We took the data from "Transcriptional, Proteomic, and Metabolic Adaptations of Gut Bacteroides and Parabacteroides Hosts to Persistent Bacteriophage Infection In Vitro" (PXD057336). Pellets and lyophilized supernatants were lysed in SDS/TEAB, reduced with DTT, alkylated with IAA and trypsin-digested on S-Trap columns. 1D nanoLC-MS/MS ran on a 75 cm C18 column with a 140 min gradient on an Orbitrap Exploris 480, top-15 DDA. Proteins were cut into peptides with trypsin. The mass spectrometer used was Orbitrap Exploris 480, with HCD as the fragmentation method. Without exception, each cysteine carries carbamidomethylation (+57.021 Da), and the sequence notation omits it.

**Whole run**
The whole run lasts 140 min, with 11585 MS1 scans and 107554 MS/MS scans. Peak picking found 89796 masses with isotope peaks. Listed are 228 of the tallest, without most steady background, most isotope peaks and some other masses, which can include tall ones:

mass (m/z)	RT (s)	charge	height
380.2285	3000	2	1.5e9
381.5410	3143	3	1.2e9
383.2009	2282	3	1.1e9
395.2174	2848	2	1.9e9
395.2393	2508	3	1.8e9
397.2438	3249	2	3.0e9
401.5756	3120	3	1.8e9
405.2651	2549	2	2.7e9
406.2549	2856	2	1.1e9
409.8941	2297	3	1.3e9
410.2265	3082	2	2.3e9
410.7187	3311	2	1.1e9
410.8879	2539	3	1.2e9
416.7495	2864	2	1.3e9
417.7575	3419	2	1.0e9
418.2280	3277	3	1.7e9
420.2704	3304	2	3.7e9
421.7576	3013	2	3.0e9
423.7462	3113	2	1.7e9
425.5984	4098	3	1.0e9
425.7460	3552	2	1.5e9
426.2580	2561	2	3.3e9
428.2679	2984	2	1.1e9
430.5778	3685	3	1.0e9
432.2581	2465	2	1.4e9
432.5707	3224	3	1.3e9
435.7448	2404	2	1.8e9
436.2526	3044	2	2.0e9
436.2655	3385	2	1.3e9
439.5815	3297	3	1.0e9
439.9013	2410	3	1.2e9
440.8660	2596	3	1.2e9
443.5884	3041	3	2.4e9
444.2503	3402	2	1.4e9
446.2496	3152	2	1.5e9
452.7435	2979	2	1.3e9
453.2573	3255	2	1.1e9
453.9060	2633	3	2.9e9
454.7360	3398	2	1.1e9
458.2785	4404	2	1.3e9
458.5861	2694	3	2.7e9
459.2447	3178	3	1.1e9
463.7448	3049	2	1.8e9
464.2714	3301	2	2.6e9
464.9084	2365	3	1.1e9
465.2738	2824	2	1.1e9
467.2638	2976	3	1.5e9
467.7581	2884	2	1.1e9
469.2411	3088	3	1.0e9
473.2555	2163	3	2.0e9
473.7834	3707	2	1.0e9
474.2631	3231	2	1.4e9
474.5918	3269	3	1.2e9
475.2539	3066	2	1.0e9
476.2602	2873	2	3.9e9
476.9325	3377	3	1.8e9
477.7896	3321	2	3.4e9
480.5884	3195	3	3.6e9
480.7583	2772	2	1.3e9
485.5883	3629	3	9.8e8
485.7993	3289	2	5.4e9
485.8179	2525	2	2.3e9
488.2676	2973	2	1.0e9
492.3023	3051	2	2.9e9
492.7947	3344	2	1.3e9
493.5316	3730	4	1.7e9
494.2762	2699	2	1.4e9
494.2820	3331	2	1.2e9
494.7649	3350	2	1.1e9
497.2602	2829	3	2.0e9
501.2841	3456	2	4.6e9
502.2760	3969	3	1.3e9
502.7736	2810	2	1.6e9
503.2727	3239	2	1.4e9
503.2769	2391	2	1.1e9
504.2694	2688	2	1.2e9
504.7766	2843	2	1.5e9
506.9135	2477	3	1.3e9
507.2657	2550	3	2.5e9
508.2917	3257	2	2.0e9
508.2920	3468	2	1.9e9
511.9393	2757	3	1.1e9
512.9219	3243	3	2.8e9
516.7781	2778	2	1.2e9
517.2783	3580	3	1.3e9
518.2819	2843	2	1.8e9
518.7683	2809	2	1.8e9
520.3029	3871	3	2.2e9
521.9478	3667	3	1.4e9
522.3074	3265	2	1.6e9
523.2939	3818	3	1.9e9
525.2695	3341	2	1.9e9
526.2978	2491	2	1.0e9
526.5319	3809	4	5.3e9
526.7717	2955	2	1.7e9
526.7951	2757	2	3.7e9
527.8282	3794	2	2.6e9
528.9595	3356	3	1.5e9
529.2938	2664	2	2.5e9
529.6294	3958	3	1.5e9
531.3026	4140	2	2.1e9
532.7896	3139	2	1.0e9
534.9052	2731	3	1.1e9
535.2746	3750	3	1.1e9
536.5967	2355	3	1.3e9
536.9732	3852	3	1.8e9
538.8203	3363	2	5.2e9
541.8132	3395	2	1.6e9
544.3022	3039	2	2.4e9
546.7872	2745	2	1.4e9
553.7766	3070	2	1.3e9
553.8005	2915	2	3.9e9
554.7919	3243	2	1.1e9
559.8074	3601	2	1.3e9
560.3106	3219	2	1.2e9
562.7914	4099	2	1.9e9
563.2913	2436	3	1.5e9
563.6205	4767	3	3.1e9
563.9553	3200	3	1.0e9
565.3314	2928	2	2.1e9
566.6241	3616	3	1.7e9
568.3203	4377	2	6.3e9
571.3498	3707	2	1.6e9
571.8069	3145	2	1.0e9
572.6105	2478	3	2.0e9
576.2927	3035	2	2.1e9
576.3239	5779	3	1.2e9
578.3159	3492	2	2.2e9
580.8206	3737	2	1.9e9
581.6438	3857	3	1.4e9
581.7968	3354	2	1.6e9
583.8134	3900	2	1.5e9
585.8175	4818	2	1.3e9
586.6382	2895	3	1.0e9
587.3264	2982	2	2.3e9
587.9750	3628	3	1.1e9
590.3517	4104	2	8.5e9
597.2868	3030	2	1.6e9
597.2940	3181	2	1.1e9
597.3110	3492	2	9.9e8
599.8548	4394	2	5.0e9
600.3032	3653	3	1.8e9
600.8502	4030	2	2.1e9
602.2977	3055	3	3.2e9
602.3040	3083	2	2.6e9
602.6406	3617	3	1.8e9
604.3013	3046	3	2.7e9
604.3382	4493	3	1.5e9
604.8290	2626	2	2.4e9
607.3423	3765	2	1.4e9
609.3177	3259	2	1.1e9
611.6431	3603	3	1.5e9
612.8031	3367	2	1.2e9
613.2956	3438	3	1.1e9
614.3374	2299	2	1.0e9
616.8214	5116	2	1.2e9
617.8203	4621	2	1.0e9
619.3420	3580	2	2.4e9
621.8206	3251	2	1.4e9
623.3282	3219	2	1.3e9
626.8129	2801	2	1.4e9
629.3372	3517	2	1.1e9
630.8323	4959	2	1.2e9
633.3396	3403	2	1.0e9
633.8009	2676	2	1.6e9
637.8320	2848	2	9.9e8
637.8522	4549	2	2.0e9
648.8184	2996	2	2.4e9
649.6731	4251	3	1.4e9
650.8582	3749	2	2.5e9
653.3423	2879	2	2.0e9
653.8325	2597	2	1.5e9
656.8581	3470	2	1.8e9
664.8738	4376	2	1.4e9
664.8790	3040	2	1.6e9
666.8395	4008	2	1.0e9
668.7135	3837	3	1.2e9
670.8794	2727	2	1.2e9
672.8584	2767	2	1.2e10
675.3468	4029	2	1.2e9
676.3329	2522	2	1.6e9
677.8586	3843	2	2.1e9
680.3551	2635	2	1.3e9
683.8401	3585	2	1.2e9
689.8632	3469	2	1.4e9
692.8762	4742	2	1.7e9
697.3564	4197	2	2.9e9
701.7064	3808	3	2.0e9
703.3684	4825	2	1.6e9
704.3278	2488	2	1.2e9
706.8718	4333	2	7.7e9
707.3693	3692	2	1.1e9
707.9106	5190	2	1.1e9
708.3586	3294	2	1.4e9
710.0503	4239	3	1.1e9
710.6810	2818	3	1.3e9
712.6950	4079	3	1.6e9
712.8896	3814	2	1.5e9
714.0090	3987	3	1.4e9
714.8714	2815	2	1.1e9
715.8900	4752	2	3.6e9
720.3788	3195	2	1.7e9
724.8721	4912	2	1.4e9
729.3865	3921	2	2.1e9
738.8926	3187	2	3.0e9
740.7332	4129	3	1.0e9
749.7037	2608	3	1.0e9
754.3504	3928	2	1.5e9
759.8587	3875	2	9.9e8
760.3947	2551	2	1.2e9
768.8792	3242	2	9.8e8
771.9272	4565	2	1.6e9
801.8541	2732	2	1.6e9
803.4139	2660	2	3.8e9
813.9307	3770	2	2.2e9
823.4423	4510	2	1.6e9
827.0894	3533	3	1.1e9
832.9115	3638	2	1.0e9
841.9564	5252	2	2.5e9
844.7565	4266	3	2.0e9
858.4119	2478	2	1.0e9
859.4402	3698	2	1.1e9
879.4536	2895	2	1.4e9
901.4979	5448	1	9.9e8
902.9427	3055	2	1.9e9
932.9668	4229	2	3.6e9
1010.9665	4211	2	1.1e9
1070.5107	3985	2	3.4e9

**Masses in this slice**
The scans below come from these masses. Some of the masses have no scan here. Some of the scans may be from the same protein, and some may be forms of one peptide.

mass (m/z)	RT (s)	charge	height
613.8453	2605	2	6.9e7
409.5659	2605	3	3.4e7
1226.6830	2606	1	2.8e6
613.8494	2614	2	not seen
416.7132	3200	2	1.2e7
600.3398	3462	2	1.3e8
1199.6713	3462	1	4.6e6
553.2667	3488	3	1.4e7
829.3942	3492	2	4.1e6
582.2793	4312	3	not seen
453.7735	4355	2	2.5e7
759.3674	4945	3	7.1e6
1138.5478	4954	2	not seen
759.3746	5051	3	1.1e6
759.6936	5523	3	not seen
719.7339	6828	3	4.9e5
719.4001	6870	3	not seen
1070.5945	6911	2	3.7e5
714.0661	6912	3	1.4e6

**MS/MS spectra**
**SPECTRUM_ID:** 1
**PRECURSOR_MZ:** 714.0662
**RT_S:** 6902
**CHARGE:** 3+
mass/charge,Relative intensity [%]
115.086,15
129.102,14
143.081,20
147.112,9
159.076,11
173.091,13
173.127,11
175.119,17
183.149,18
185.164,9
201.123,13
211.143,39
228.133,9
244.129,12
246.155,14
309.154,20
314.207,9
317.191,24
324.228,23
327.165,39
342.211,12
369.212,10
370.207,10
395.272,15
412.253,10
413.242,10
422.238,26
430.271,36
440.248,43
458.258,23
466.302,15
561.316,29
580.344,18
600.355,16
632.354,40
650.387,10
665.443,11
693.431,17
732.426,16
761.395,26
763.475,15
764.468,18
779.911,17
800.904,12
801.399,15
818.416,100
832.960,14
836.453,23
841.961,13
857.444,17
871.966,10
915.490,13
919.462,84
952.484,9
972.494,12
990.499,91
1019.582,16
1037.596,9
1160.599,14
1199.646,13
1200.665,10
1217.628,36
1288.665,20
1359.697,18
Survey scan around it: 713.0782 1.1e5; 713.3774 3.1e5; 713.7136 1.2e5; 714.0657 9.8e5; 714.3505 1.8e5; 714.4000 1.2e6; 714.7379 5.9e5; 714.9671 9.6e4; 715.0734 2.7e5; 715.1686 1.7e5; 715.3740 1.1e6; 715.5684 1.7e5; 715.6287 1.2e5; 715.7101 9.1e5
Annotated peaks: 115.086 is a2, 143.081 is b2, 159.076 is internal-TG, 173.091 is internal-AT, 175.119 is y1, 183.149 is internal-LP-CO, 211.143 is internal-LP, 228.133 is internal-GGI, 244.129 is b3, 246.155 is y2, 317.191 is y3, 324.228 is internal-LPL, 327.165 is b4-H2O, 430.271 is y4, 440.248 is b5-H2O, 458.258 is b5, 466.302 is internal-PLIAA, 561.316 is y5, 632.354 is y6, 650.387 is b7-H2O, 761.395 is y7, 763.475 is b8-H2O, 818.416 is y8, 832.960 is y18-H2O++, 841.961 is y18++, 919.462 is y9, 972.494 is y10-H2O, 990.499 is y10, 1019.582 is b12-H2O, 1037.596 is b12, 1160.599 is y12, 1217.628 is y13, 1288.665 is y14, 1359.697 is y15
Suggested sequence: AATTLPLIAAGGIATGEAMLAAR (confidence 0.99)
From: Oxidoreductase, 2-nitropropane dioxygenase family protein (HMPREF2531_01180, A0A139LR87, Bacteroides intestinalis)

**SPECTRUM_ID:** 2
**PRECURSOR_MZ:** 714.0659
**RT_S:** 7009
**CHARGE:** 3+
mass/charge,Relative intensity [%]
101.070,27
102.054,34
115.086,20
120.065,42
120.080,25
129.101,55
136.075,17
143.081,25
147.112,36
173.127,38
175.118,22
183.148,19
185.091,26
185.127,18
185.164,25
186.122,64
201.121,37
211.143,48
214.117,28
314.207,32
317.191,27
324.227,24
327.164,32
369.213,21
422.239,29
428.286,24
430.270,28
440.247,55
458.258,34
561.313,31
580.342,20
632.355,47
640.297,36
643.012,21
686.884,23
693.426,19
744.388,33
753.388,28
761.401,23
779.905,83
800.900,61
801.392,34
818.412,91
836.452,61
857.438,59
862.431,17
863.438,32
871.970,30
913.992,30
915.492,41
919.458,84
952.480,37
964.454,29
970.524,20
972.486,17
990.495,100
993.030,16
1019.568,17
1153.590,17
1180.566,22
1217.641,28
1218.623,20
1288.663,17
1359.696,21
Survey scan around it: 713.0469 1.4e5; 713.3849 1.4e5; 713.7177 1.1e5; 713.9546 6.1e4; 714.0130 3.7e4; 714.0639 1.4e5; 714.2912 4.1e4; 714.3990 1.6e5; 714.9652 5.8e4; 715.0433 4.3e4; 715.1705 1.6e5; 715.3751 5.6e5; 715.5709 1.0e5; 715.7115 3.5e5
The same precursor as scan 1, but 2 min later. Shared peaks include scan 1's y6, y7, y8, y9, y10, y13, y14 and y15.
Annotated peaks: 102.054 is imm. E, 115.086 is a2, 143.081 is b2, 175.118 is y1, 317.191 is y3, 324.227 is internal-LPL, 327.164 is b4-H2O, 430.270 is y4, 440.247 is b5-H2O, 458.258 is b5, 561.313 is y5, 632.355 is y6, 761.401 is y7, 801.392 is y8-NH3, 818.412 is y8, 919.458 is y9, 972.486 is y10-H2O, 990.495 is y10, 1019.568 is b12-H2O, 1217.641 is y13, 1288.663 is y14, 1359.696 is y15
Suggested sequence: AATTLPLIAAGGIATGEAMLAAR (confidence 0.99)
From: Oxidoreductase, 2-nitropropane dioxygenase family protein (HMPREF2531_01180, A0A139LR87, Bacteroides intestinalis)

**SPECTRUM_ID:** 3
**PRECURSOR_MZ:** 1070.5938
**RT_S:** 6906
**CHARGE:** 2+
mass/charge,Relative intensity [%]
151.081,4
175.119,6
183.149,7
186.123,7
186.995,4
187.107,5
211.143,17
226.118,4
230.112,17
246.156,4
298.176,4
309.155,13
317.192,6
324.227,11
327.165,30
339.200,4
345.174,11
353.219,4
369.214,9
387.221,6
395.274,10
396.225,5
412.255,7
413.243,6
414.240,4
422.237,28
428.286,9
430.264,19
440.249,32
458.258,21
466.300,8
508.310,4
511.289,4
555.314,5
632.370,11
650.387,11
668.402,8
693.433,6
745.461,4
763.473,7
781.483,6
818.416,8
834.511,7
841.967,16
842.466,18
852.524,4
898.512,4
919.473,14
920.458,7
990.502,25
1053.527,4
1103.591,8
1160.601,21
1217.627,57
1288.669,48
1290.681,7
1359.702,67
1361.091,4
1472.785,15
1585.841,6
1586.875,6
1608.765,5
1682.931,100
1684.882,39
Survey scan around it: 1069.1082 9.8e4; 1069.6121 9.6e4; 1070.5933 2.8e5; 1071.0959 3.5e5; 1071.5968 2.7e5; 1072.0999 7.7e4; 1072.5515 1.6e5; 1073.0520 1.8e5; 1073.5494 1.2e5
Same neutral mass as scan 2, at another charge, but 2 min earlier. The peaks in common include that scan's y1, y3, y8, y9, y10, y13, y14 and y15.
Annotated peaks: 175.119 is y1, 183.149 is internal-LP-CO, 211.143 is internal-LP, 226.118 is b3-H2O, 230.112 is internal-ATG, 246.156 is y2, 317.192 is y3, 324.227 is internal-LPL, 327.165 is b4-H2O, 345.174 is b4, 387.221 is internal-ATTL, 413.243 is y4-NH3, 430.264 is a5, 440.249 is b5-H2O, 458.258 is b5, 466.300 is internal-PLIAA, 555.314 is b6, 650.387 is b7-H2O, 668.402 is b7, 763.473 is b8-H2O, 781.483 is b8, 818.416 is y8, 834.511 is b9-H2O, 841.967 is y18++, 842.466 is y18++ 13C, 852.524 is b9, 898.512 is y19++, 919.473 is y9, 990.502 is y10, 1103.591 is y11, 1160.601 is y12, 1217.627 is y13, 1288.669 is y14, 1359.702 is y15, 1472.785 is y16, 1682.931 is y18
Suggested sequence: AATTLPLIAAGGIATGEAMLAAR (confidence 0.99)
From: Oxidoreductase, 2-nitropropane dioxygenase family protein (HMPREF2531_01180, A0A139LR87, Bacteroides intestinalis)

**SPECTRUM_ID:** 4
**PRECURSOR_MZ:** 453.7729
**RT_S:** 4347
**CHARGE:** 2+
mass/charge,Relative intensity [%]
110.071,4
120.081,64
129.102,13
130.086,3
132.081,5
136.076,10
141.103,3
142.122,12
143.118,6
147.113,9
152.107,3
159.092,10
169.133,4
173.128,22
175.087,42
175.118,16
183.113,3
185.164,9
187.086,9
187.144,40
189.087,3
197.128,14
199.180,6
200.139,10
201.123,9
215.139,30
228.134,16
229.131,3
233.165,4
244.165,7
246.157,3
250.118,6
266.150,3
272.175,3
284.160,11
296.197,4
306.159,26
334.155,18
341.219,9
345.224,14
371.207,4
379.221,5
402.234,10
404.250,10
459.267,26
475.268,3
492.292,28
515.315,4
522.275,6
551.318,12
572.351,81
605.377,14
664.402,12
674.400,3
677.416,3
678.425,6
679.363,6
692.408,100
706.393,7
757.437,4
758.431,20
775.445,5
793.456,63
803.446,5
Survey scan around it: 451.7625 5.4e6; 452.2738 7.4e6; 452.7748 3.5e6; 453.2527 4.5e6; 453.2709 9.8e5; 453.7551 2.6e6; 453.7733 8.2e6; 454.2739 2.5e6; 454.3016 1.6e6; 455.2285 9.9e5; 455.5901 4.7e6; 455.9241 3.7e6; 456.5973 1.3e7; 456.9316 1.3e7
Annotated peaks: 120.081 is imm. F, 173.128 is internal-SL-CO, 175.118 is y1, 183.113 is internal-SL-H2O, 187.144 is a2, 189.087 is internal-TS, 197.128 is b2-H2O, 201.123 is internal-SL, 215.139 is b2, 284.160 is b3-H2O, 345.224 is y3, 475.268 is y4-NH3, 492.292 is y4, 605.377 is y5, 674.400 is y6-H2O, 692.408 is y6, 775.445 is y7-H2O, 793.456 is y7
Suggested sequence: ITSLFGIR (confidence 0.99)
From: Oxidoreductase, 2-nitropropane dioxygenase family protein (HMPREF2531_01180, A0A139LR87, Bacteroides intestinalis)

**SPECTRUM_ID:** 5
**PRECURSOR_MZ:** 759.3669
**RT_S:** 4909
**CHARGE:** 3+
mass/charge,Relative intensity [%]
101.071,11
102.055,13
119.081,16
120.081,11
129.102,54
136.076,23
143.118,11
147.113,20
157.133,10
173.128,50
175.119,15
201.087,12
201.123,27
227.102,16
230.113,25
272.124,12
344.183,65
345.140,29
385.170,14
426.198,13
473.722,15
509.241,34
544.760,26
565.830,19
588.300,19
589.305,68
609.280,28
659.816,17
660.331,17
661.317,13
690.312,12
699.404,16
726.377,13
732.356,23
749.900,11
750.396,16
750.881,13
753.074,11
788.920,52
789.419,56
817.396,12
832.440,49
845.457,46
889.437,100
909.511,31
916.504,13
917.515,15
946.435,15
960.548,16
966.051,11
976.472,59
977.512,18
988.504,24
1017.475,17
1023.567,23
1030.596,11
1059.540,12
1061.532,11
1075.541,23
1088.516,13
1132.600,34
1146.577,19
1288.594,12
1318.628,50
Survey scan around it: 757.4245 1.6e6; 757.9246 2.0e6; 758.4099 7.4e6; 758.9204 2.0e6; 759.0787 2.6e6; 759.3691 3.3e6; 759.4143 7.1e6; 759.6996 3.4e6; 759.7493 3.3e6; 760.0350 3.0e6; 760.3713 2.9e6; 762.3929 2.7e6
Annotated peaks: 101.071 is imm. Q, 102.055 is imm. E, 120.081 is imm. F, 175.119 is y1, 230.113 is internal-GAT, 272.124 is internal-EAA, 345.140 is internal-TQD, 473.722 is b8++, 509.241 is b9++, 544.760 is b10++, 609.280 is b11++, 660.331 is y5, 817.396 is b7, 889.437 is y8, 946.435 is b8, 988.504 is y9, 1017.475 is b9, 1059.540 is y10, 1088.516 is b10, 1288.594 is b12
Suggested sequence: NNFRDAVEAAEAVGATQDELR (confidence 0.90)
From: Oxidoreductase, 2-nitropropane dioxygenase family protein (HMPREF2531_01180, A0A139LR87, Bacteroides intestinalis)

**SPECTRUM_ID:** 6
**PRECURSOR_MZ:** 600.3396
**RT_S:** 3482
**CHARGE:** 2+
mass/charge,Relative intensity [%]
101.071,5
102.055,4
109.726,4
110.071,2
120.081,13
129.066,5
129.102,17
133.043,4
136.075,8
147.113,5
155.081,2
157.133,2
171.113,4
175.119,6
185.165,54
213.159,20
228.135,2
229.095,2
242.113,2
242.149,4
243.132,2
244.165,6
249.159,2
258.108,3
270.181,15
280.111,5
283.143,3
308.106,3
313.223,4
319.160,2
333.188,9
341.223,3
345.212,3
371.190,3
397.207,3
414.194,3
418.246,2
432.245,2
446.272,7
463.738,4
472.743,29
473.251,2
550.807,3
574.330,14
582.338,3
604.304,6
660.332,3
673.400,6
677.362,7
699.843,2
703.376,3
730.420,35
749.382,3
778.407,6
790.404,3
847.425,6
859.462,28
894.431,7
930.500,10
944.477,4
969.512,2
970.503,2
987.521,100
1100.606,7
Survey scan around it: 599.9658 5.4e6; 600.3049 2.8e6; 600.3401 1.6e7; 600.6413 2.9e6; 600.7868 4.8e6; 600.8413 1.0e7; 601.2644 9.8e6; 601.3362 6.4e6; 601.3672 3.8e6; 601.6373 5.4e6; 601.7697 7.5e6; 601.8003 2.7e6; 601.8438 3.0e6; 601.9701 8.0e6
Annotated peaks: 101.071 is imm. Q, 102.055 is imm. E, 129.066 is internal-GA, 171.113 is internal-LG, 175.119 is y1, 185.165 is a2, 213.159 is b2, 228.135 is internal-VQ, 242.149 is internal-QI, 258.108 is internal-GAE, 270.181 is b3, 333.188 is y3, 371.190 is internal-LGAE, 446.272 is y4, 550.807 is y11++, 574.330 is y5, 673.400 is y6, 730.420 is y7, 859.462 is y8, 930.500 is y9, 969.512 is y10-H2O, 970.503 is y10-NH3, 987.521 is y10, 1100.606 is y11
Suggested sequence: VLGAEGVQIGTR (confidence 0.99)
From: Oxidoreductase, 2-nitropropane dioxygenase family protein (HMPREF2531_01180, A0A139LR87, Bacteroides intestinalis)

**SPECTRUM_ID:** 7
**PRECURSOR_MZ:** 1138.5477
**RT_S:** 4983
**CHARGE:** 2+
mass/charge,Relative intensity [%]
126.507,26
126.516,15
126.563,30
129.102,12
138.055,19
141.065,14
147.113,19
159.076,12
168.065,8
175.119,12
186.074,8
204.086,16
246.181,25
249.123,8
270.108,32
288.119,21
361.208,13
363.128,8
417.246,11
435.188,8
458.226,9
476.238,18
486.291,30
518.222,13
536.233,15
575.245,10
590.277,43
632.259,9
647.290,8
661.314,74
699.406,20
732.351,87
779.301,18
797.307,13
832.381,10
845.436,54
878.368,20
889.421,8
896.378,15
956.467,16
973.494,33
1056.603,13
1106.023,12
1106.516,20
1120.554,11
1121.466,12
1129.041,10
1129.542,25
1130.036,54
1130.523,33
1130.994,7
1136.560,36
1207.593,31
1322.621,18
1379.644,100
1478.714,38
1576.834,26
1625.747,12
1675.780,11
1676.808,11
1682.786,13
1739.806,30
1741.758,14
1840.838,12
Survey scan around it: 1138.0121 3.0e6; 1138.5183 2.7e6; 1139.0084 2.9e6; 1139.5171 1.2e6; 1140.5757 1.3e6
Annotated peaks: 175.119 is y1, 417.246 is y3, 647.290 is b5, 889.421 is y8, 1129.542 is prec-H2O++, 1130.036 is prec-NH3++
Suggested sequence: NNFRDAVEAAEAVGATQDELR (confidence 0.60) / ASGKWMAQLYRAEMEMAFR (confidence 0.10)
More than one peptide fits the precursor and some of the fragments.
From: Oxidoreductase, 2-nitropropane dioxygenase family protein (HMPREF2531_01180, A0A139LR87, Bacteroides intestinalis), if the peptide is right
Likely co-fragmented peptide: GTEFTGGM(+15.99)VGDAYQLAANDDVK (2+), giving 147.113 is y1, 159.076 is b2, 246.181 is y2, 288.119 is b3, 361.208 is y3, 435.188 is b4, 476.238 is y4, 536.233 is b5, 590.277 is y5, 661.314 is y6, 732.351 is y7, 845.436 is y8, 896.378 is b9, 973.494 is y9, 1136.560 is y10, 1207.593 is y11, 1322.621 is y12, 1379.644 is y13, 1478.714 is y14, 1625.747 is y15, 1840.838 is y18

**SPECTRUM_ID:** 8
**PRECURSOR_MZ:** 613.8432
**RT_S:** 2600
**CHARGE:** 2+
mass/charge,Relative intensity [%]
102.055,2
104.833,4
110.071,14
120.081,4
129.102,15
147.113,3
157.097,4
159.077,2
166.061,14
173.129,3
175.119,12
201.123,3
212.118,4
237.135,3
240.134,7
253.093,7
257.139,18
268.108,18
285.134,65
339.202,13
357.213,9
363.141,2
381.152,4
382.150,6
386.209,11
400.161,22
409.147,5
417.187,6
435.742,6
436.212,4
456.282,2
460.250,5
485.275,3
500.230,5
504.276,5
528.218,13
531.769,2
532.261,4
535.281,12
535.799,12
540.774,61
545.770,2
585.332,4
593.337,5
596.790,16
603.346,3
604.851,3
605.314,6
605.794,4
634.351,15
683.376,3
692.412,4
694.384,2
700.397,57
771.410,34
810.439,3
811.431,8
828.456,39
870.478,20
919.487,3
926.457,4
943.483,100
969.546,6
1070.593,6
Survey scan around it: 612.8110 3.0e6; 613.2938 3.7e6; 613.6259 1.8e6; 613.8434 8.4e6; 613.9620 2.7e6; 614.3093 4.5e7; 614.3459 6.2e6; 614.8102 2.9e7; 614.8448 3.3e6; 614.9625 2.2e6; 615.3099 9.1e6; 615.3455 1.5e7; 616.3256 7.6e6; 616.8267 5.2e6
Annotated peaks: 110.071 is imm. H, 129.102 is a2, 157.097 is b2, 175.119 is y1, 240.134 is b3-H2O, 339.202 is b4-H2O, 357.213 is b4, 386.209 is y7++, 435.742 is y8++, 436.212 is y4, 456.282 is b5, 485.275 is y9++, 535.281 is y5, 535.799 is y10++, 585.332 is y11++, 593.337 is b6, 634.351 is y6, 692.412 is b7, 771.410 is y7, 870.478 is y8, 969.546 is y9, 1070.593 is y10
Suggested sequence: GVTVVHVVSSSR (confidence 0.99)
From: Oxidoreductase, 2-nitropropane dioxygenase family protein (HMPREF2531_01180, A0A139LR87, Bacteroides intestinalis)
Likely co-fragmented peptide: FHDQPVSIER (2+), giving 285.134 is b2, 400.161 is b3, 504.276 is y4, 528.218 is b4, 603.346 is y5, 700.397 is y6, 828.456 is y7, 943.483 is y8

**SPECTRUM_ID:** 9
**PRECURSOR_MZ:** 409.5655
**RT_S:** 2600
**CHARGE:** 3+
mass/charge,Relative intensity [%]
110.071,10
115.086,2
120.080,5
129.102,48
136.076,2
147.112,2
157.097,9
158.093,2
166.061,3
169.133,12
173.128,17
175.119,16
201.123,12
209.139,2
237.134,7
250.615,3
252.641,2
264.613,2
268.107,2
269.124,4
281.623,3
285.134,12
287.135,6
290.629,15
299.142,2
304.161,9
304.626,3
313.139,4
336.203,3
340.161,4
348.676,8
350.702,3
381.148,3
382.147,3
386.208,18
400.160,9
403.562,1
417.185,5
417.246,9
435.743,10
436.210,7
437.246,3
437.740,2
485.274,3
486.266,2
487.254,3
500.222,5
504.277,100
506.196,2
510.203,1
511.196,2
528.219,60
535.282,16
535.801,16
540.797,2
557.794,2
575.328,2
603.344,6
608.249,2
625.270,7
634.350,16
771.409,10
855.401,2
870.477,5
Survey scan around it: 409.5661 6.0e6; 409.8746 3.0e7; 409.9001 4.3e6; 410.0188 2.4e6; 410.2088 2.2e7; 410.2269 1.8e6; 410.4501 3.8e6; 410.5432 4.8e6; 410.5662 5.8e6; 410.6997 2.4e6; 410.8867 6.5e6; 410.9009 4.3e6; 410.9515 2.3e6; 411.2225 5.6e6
Same neutral mass as scan 8, at another charge and at about the same time. The peaks in common include that scan's y5, y6, y7, y7++, y8, y8++, y9++ and y10++.
Annotated peaks: 110.071 is imm. H, 129.102 is a2, 157.097 is b2, 158.093 is y1-NH3, 175.119 is y1, 336.203 is internal-VVH, 386.208 is y7++, 403.562 is prec-H2O+++, 435.743 is y8++, 436.210 is y4, 437.246 is internal-TVVH, 485.274 is y9++, 535.282 is y5, 535.801 is y10++, 575.328 is b6-H2O, 634.350 is y6, 771.409 is y7, 870.477 is y8
Suggested sequence: GVTVVHVVSSSR (confidence 0.99)
From: Oxidoreductase, 2-nitropropane dioxygenase family protein (HMPREF2531_01180, A0A139LR87, Bacteroides intestinalis)
Likely co-fragmented peptide: FHDQPVSIER (3+), giving 285.134 is b2, 304.161 is y2, 400.160 is b3, 417.246 is y3, 504.277 is y4, 528.219 is b4, 603.344 is y5, 625.270 is b5

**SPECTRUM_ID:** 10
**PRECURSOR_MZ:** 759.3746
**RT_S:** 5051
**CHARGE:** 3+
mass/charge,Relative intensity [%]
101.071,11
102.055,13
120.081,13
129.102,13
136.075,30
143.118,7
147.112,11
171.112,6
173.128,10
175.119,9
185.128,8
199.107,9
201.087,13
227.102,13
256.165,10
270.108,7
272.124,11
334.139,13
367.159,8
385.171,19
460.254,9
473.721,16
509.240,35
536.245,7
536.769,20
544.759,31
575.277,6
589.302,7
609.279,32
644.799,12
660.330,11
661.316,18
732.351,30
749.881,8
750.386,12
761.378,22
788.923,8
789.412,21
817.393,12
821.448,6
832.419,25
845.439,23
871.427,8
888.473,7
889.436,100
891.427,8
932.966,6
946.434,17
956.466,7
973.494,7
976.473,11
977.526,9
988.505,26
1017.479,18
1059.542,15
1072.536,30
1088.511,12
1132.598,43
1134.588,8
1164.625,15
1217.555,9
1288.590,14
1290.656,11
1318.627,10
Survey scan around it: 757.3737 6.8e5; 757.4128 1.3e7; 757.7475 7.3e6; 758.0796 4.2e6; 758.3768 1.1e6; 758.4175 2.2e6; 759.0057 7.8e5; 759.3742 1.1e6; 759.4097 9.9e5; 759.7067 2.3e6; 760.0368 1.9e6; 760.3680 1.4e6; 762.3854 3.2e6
Same precursor as scan 5, but 2 min later. Shared peaks include that scan's b10++, b11++, b12, y1, y5, y8, y9 and y10.
Annotated peaks: 101.071 is imm. Q, 102.055 is imm. E, 120.081 is imm. F, 143.118 is internal-AV-CO, 171.112 is internal-AV, 175.119 is y1, 201.087 is internal-EA, 272.124 is internal-EAA, 473.721 is b8++, 509.240 is b9++, 536.245 is b10-NH3++, 544.759 is b10++, 609.279 is b11++, 644.799 is b12++, 660.330 is y5, 761.378 is y6, 817.393 is b7, 832.419 is y7, 871.427 is y8-H2O, 889.436 is y8, 946.434 is b8, 988.505 is y9, 1017.479 is b9, 1059.542 is y10, 1088.511 is b10, 1217.555 is b11, 1288.590 is b12
Suggested sequence: NNFRDAVEAAEAVGATQDELR (confidence 0.90)
From: Oxidoreductase, 2-nitropropane dioxygenase family protein (HMPREF2531_01180, A0A139LR87, Bacteroides intestinalis)
Likely co-fragmented peptide: GTEFTGGM(+15.99)VGDAYQLAANDDVK (3+), giving 147.112 is y1, 661.316 is y6, 732.351 is y7, 845.439 is y8, 973.494 is y9

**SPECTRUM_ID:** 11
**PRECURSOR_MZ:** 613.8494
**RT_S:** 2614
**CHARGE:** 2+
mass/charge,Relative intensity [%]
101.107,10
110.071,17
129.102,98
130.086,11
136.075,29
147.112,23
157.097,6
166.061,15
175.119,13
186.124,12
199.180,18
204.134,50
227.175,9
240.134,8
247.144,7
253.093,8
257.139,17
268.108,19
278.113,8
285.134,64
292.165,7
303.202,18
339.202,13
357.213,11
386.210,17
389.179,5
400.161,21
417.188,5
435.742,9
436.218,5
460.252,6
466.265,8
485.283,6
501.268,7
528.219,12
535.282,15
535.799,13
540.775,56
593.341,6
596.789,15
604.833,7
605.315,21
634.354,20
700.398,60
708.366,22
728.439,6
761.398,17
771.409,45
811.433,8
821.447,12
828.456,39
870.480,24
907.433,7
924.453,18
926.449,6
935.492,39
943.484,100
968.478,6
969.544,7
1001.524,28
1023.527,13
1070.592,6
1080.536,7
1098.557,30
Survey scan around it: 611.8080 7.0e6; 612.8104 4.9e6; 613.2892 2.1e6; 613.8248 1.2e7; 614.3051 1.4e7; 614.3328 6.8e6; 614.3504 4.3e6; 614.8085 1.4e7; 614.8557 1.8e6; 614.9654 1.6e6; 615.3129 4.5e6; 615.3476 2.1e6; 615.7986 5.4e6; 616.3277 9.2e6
Same neutral mass as scan 9, in a different charge state and at about the same time. The peaks in common include that scan's y5, y6, y7, y7++, y8, y8++, y9++ and y10++.
Annotated peaks: 110.071 is imm. H, 129.102 is a2, 157.097 is b2, 175.119 is y1, 240.134 is b3-H2O, 339.202 is b4-H2O, 357.213 is b4, 386.210 is y7++, 435.742 is y8++, 436.218 is y4, 485.283 is y9++, 535.282 is y5, 535.799 is y10++, 593.341 is b6, 604.833 is prec-H2O++, 634.354 is y6, 771.409 is y7, 870.480 is y8, 969.544 is y9, 1070.592 is y10
Suggested sequence: GVTVVHVVSSSR (confidence 0.90)
From: Oxidoreductase, 2-nitropropane dioxygenase family protein (HMPREF2531_01180, A0A139LR87, Bacteroides intestinalis)
Likely co-fragmented peptide: KYNLGNAYVGK (2+), giving 147.112 is y1, 204.134 is y2, 292.165 is b2, 303.202 is y3, 466.265 is y4, 708.366 is y7, 761.398 is b7, 821.447 is y8, 924.453 is b8, 935.492 is y9, 1023.527 is b9, 1098.557 is y10

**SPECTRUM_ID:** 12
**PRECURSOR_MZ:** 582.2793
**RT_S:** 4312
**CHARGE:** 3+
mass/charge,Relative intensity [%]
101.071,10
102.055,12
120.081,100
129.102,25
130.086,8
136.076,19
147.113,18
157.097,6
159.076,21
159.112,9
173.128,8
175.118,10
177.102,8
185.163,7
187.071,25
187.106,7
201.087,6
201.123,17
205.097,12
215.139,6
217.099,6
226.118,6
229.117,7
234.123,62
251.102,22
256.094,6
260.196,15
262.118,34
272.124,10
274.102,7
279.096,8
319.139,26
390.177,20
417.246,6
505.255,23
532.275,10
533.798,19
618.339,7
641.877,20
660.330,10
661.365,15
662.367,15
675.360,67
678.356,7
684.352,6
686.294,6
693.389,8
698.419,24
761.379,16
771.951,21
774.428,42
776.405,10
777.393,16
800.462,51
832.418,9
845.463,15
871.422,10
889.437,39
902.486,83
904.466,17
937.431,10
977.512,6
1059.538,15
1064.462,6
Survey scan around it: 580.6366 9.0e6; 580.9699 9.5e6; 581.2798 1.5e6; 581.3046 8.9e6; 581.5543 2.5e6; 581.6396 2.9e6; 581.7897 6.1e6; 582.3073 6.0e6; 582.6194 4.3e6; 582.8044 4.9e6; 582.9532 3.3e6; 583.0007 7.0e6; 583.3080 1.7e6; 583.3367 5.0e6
Against scan 5, this peptide measures about 531.26 Da lighter. Recurring here: that scan's y1, y5, y8 and y10.
Annotated peaks: 101.071 is imm. Q, 102.055 is imm. E, 159.076 is a2, 175.118 is y1, 187.071 is b2, 417.246 is y3, 532.275 is y4, 660.330 is y5, 686.294 is b7, 761.379 is y6, 832.418 is y7, 871.422 is y8-H2O, 889.437 is y8, 1059.538 is y10
Suggested sequence: DAVEAAEAVGATQDELR (confidence 0.90)
From: Oxidoreductase, 2-nitropropane dioxygenase family protein (HMPREF2531_01180, A0A139LR87, Bacteroides intestinalis)
Likely co-fragmented peptide: NFGAVGIGLCR (2+), giving 262.118 is b2, 319.139 is b3, 390.177 is b4, 505.255 is y4, 618.339 is y5, 675.360 is y6, 774.428 is y7, 845.463 is y8, 902.486 is y9

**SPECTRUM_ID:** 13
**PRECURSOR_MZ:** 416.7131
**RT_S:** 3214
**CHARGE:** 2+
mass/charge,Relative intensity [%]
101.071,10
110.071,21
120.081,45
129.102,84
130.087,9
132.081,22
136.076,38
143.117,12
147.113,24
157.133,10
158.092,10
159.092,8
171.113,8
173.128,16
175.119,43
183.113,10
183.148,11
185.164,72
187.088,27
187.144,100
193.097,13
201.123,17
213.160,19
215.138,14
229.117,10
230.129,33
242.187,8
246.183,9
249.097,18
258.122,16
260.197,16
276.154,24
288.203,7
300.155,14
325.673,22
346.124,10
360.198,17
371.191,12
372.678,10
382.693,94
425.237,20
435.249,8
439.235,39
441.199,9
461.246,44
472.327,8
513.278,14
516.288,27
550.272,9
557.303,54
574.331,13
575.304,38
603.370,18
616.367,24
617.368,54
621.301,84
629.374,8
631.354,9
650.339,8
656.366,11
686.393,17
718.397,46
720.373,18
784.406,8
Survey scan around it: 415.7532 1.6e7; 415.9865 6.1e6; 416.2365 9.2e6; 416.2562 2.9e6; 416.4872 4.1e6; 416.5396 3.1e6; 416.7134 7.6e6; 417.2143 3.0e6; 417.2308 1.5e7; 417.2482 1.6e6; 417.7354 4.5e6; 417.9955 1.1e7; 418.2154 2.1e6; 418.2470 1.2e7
Annotated peaks: 159.092 is imm. W, 230.129 is a2, 258.122 is b2, 276.154 is y2, 372.678 is y6-NH3++, 557.303 is y5-H2O, 575.304 is y5
Suggested sequence: AWDALKE (confidence 0.35) / LDAAWEK (confidence 0.05)
More than one peptide fits the precursor and some of the fragments.
From: Oxidoreductase, 2-nitropropane dioxygenase family protein (HMPREF2531_01180, A0A139LR87, Bacteroides intestinalis), if the peptide is right
Likely co-fragmented peptide: RGAIDHNIPLITNAR (4+), giving 175.119 is y1, 360.198 is y3, 461.246 is y4, 513.278 is b5, 574.331 is y5, 650.339 is b6

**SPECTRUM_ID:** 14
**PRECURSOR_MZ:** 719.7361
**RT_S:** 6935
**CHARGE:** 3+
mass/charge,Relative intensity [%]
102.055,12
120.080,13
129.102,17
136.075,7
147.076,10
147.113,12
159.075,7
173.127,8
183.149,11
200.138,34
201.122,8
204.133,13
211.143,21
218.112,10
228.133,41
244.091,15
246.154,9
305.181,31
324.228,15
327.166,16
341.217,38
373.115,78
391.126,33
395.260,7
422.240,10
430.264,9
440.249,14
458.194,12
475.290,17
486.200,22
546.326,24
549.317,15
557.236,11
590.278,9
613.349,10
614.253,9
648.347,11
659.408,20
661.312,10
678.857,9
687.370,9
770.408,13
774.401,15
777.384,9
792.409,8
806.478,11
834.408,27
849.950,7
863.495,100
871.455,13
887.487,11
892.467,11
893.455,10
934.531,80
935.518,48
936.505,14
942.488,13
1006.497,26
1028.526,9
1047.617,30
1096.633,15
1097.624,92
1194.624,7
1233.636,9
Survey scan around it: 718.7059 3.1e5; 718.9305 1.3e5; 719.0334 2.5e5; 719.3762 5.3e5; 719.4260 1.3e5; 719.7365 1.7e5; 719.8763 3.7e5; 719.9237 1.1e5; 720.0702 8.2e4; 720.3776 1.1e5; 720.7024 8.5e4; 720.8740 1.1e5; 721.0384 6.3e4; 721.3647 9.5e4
Annotated peaks: 102.055 is imm. E, 246.154 is y2, 327.166 is b4-H2O, 440.249 is b5-H2O, 648.347 is y6, 770.408 is y8-CH4SO, 777.384 is y7, 834.408 is y8, 849.950 is y18++, 871.455 is y9-CH4SO, 942.488 is y10-CH4SO, 1006.497 is y10, 1233.636 is y13
Suggested sequence: AATTLPLIAAGGIATGEAM(+15.99)LAAR picked at isotope +1 (confidence 0.85)
From: Oxidoreductase, 2-nitropropane dioxygenase family protein (HMPREF2531_01180, A0A139LR87, Bacteroides intestinalis)

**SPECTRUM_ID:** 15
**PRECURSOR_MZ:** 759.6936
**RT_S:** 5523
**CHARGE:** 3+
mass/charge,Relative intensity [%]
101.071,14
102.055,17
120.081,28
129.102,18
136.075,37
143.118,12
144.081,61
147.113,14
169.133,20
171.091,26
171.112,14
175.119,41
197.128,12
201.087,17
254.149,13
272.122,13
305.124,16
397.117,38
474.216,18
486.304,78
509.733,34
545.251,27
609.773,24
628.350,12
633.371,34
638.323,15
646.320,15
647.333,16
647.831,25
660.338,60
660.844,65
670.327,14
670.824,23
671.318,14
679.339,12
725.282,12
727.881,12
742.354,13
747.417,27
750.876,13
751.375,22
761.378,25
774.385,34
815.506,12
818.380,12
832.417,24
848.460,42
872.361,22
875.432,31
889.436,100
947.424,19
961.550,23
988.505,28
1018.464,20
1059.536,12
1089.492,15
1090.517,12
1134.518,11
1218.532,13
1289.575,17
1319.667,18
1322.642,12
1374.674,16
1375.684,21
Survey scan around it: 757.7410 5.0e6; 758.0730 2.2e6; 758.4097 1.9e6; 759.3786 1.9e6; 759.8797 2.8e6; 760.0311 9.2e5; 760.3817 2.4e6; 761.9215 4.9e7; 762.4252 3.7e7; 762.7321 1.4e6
Against scan 10, the neutral mass is about 0.96 Da heavier. Recurring here: scan 10's y1, y6, y7, y8, y9 and y10. Moved by the same mass: that scan's b10 to 1089.492, b11 to 1218.532, b12 to 1289.575.
Annotated peaks: 101.071 is imm. Q, 102.055 is imm. E, 120.081 is imm. F, 175.119 is y1, 272.122 is internal-EAA, 474.216 is b8++, 509.733 is b9++, 545.251 is b10++, 609.773 is b11++, 761.378 is y6, 818.380 is b7, 832.417 is y7, 889.436 is y8, 947.424 is b8, 988.505 is y9, 1018.464 is b9, 1059.536 is y10, 1089.492 is b10, 1218.532 is b11, 1289.575 is b12
Suggested sequence: N(+0.98)NFRDAVEAAEAVGATQDELR (confidence 0.60) / NN(+0.98)FRDAVEAAEAVGATQDELR (confidence 0.35)
Localization is not certain.
From: Oxidoreductase, 2-nitropropane dioxygenase family protein (HMPREF2531_01180, A0A139LR87, Bacteroides intestinalis)

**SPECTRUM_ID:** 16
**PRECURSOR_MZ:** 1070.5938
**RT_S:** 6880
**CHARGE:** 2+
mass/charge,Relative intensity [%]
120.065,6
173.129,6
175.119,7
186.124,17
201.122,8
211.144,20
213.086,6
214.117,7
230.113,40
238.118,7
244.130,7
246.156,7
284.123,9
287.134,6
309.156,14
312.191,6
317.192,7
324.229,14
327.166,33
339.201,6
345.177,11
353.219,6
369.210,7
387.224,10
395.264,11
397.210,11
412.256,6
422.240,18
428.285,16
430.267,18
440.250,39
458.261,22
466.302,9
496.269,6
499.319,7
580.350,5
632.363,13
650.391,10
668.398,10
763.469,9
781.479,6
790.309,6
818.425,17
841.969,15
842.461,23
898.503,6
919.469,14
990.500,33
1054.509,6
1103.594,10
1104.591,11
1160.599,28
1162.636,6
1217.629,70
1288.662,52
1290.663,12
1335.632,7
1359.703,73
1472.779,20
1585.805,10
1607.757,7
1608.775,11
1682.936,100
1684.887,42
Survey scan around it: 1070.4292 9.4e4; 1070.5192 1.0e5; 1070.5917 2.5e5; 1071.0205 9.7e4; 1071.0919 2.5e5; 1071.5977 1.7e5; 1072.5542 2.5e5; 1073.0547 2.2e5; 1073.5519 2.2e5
The same precursor as scan 3 and at about the same time. The peaks in common include scan 3's y12, y13, y14, y15, y16, y18, y18++ and y19++.
Annotated peaks: 175.119 is y1, 211.144 is internal-LP, 230.113 is internal-ATG, 244.130 is b3, 246.156 is y2, 312.191 is internal-TLP, 317.192 is y3, 324.229 is internal-LPL, 327.166 is b4-H2O, 345.177 is b4, 387.224 is internal-ATTL, 395.264 is internal-PLIA, 430.267 is a5, 440.250 is b5-H2O, 458.261 is b5, 466.302 is internal-PLIAA, 632.363 is y6, 650.391 is b7-H2O, 668.398 is b7, 763.469 is b8-H2O, 781.479 is b8, 818.425 is y8, 841.969 is y18++, 898.503 is y19++, 919.469 is y9, 990.500 is y10, 1103.594 is y11, 1104.591 is y11 13C, 1160.599 is y12, 1217.629 is y13, 1288.662 is y14, 1359.703 is y15, 1472.779 is y16, 1682.936 is y18
Suggested sequence: AATTLPLIAAGGIATGEAMLAAR (confidence 0.99)
From: Oxidoreductase, 2-nitropropane dioxygenase family protein (HMPREF2531_01180, A0A139LR87, Bacteroides intestinalis)

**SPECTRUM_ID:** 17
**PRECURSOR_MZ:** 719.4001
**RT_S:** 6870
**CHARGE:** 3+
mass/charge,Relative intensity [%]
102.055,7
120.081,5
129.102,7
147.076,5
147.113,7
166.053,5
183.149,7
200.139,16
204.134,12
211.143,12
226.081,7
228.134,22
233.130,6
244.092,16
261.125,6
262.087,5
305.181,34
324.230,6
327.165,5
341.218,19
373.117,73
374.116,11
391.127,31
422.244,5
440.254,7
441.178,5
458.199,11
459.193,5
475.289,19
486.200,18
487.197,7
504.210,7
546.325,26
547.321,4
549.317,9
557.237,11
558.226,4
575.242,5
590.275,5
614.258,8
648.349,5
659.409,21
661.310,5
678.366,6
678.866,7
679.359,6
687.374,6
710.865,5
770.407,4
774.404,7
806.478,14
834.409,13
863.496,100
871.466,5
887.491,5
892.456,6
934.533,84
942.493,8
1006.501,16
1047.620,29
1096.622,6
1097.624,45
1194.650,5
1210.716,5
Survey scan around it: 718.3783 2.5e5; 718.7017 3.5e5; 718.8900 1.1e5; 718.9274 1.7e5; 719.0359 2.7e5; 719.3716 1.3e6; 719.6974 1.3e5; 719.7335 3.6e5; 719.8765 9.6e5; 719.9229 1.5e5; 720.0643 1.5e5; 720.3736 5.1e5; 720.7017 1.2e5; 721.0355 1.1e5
Relative to scan 1, this peptide measures about 16.00 Da heavier. Shifted by that mass: that scan's y6 to 648.349, y8 to 834.409, y10 to 1006.501.
Annotated peaks: 102.055 is imm. E, 327.165 is b4-H2O, 440.254 is b5-H2O, 648.349 is y6, 679.359 is y15-H2O++, 834.409 is y8, 871.466 is y9-CH4SO, 1006.501 is y10
Suggested sequence: AATTLPLIAAGGIATGEAM(+15.99)LAAR (confidence 0.60)
From: Oxidoreductase, 2-nitropropane dioxygenase family protein (HMPREF2531_01180, A0A139LR87, Bacteroides intestinalis), if the peptide is right
Likely co-fragmented peptide: ENM(+15.99)LAGFIAGITGK (2+), giving 147.113 is y1, 204.134 is y2, 244.092 is b2, 305.181 is y3, 391.127 is b3, 475.289 is y5, 504.210 is b4, 546.325 is y6, 659.409 is y7, 806.478 is y8, 863.496 is y9, 934.533 is y10, 1047.620 is y11, 1194.650 is y12

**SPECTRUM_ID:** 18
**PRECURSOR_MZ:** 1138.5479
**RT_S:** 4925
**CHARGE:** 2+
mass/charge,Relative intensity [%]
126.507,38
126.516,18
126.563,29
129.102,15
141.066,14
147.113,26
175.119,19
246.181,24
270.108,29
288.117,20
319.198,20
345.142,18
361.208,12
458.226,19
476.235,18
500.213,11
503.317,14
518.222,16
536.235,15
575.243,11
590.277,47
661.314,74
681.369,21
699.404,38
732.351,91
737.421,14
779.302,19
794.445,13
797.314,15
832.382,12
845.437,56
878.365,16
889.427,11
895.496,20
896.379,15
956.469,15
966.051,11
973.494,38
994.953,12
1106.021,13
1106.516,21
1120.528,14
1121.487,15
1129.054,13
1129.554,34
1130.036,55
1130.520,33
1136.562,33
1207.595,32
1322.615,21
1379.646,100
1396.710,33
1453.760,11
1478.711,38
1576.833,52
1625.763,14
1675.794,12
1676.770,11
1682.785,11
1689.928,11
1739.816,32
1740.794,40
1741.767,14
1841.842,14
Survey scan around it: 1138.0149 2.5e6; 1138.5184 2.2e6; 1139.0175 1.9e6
Annotated peaks: 175.119 is y1, 889.427 is y8, 994.953 is b19++, 1129.554 is prec-H2O++, 1130.036 is prec-NH3++, 1841.842 is b18-H2O
Suggested sequence: NNFRDAVEAAEAVGATQDELR (confidence 0.60) / EGVSYDDISNSNSGIAYAIATK picked at isotope +1 (confidence 0.15)
More than one peptide fits the precursor and some of the fragments.
From: Oxidoreductase, 2-nitropropane dioxygenase family protein (HMPREF2531_01180, A0A139LR87, Bacteroides intestinalis), if the peptide is right
Likely co-fragmented peptide: GTEFTGGM(+15.99)VGDAYQLAANDDVK (2+), giving 147.113 is y1, 246.181 is y2, 288.117 is b3, 361.208 is y3, 476.235 is y4, 536.235 is b5, 590.277 is y5, 661.314 is y6, 732.351 is y7, 797.314 is b8, 845.437 is y8, 896.379 is b9, 973.494 is y9, 1136.562 is y10, 1207.595 is y11, 1322.615 is y12, 1379.646 is y13, 1478.711 is y14

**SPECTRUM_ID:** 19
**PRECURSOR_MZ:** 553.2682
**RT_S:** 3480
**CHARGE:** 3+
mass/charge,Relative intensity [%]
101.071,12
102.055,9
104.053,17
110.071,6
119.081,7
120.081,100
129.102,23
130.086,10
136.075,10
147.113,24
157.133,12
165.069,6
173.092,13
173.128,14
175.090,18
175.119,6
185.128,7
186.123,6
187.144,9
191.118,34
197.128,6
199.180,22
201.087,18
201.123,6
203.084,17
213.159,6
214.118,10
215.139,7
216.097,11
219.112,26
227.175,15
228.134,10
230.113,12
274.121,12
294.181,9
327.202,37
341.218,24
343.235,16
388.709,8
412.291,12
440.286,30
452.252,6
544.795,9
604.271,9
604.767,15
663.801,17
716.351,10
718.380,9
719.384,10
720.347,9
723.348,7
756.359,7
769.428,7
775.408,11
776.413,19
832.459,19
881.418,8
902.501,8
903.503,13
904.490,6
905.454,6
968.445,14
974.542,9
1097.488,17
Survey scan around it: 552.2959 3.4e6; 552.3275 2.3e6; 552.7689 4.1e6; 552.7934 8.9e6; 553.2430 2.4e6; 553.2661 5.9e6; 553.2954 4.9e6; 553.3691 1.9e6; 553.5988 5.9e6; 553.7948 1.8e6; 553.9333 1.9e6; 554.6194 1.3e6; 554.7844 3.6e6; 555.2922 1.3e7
Annotated peaks: 101.071 is imm. Q, 102.055 is imm. E, 110.071 is imm. H, 120.081 is imm. F, 129.102 is y1-H2O, 130.086 is y1-NH3, 136.075 is imm. Y, 147.113 is y1, 191.118 is a2, 219.112 is b2, 294.181 is y2, 604.271 is y10-H2O++, 604.767 is y10-NH3++, 663.801 is y11++, 720.347 is y12++, 723.348 is y5, 881.418 is y7, 968.445 is y8, 1097.488 is y9
Suggested sequence: FALTQESSAHEYFK (confidence 0.99)
From: Oxidoreductase, 2-nitropropane dioxygenase family protein (HMPREF2531_01180, A0A139LR87, Bacteroides intestinalis)
Likely co-fragmented peptide: MAALM(+15.99)EVPVK (2+), giving 203.084 is b2, 274.121 is b3, 343.235 is y3, 718.380 is y6, 902.501 is y8

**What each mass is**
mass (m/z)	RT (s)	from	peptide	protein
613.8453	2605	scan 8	GVTVVHVVSSSR	Oxidoreductase, 2-nitropropane dioxygenase family protein (A0A139LR87)
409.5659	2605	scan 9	GVTVVHVVSSSR	Oxidoreductase, 2-nitropropane dioxygenase family protein (A0A139LR87)
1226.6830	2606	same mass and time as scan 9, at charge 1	GVTVVHVVSSSR	Oxidoreductase, 2-nitropropane dioxygenase family protein (A0A139LR87)
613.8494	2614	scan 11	GVTVVHVVSSSR	Oxidoreductase, 2-nitropropane dioxygenase family protein (A0A139LR87)
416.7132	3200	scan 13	AWDALKE (only a guess)	Oxidoreductase, 2-nitropropane dioxygenase family protein (A0A139LR87), if the peptide is right
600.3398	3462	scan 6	VLGAEGVQIGTR	Oxidoreductase, 2-nitropropane dioxygenase family protein (A0A139LR87)
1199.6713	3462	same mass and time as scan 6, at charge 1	VLGAEGVQIGTR	Oxidoreductase, 2-nitropropane dioxygenase family protein (A0A139LR87)
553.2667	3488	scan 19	FALTQESSAHEYFK	Oxidoreductase, 2-nitropropane dioxygenase family protein (A0A139LR87)
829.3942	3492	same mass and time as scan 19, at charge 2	FALTQESSAHEYFK	Oxidoreductase, 2-nitropropane dioxygenase family protein (A0A139LR87)
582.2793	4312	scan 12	DAVEAAEAVGATQDELR	Oxidoreductase, 2-nitropropane dioxygenase family protein (A0A139LR87)
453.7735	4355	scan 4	ITSLFGIR	Oxidoreductase, 2-nitropropane dioxygenase family protein (A0A139LR87)
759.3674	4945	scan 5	NNFRDAVEAAEAVGATQDELR	Oxidoreductase, 2-nitropropane dioxygenase family protein (A0A139LR87)
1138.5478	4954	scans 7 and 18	NNFRDAVEAAEAVGATQDELR (uncertain)	Oxidoreductase, 2-nitropropane dioxygenase family protein (A0A139LR87), if the peptide is right
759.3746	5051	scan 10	NNFRDAVEAAEAVGATQDELR	Oxidoreductase, 2-nitropropane dioxygenase family protein (A0A139LR87)
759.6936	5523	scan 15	N(+0.98)NFRDAVEAAEAVGATQDELR (site uncertain)	Oxidoreductase, 2-nitropropane dioxygenase family protein (A0A139LR87)
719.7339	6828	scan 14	AATTLPLIAAGGIATGEAM(+15.99)LAAR picked at isotope +1	Oxidoreductase, 2-nitropropane dioxygenase family protein (A0A139LR87)
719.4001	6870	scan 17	AATTLPLIAAGGIATGEAM(+15.99)LAAR (uncertain)	Oxidoreductase, 2-nitropropane dioxygenase family protein (A0A139LR87), if the peptide is right
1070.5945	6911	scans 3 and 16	AATTLPLIAAGGIATGEAMLAAR	Oxidoreductase, 2-nitropropane dioxygenase family protein (A0A139LR87)
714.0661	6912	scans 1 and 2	AATTLPLIAAGGIATGEAMLAAR	Oxidoreductase, 2-nitropropane dioxygenase family protein (A0A139LR87)

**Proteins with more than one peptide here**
- Scans 1, 2, 3, 4, 5, 6, 8, 9, 10, 11, 12, 14, 15, 16 and 19: 7 peptides of Oxidoreductase, 2-nitropropane dioxygenase family protein (HMPREF2531_01180, A0A139LR87, Bacteroides intestinalis). These scans cover residues 4-11, 109-120, 160-208 and 234-254 of its 313 residues. Scans 7, 13, 17 and 18 may belong here too.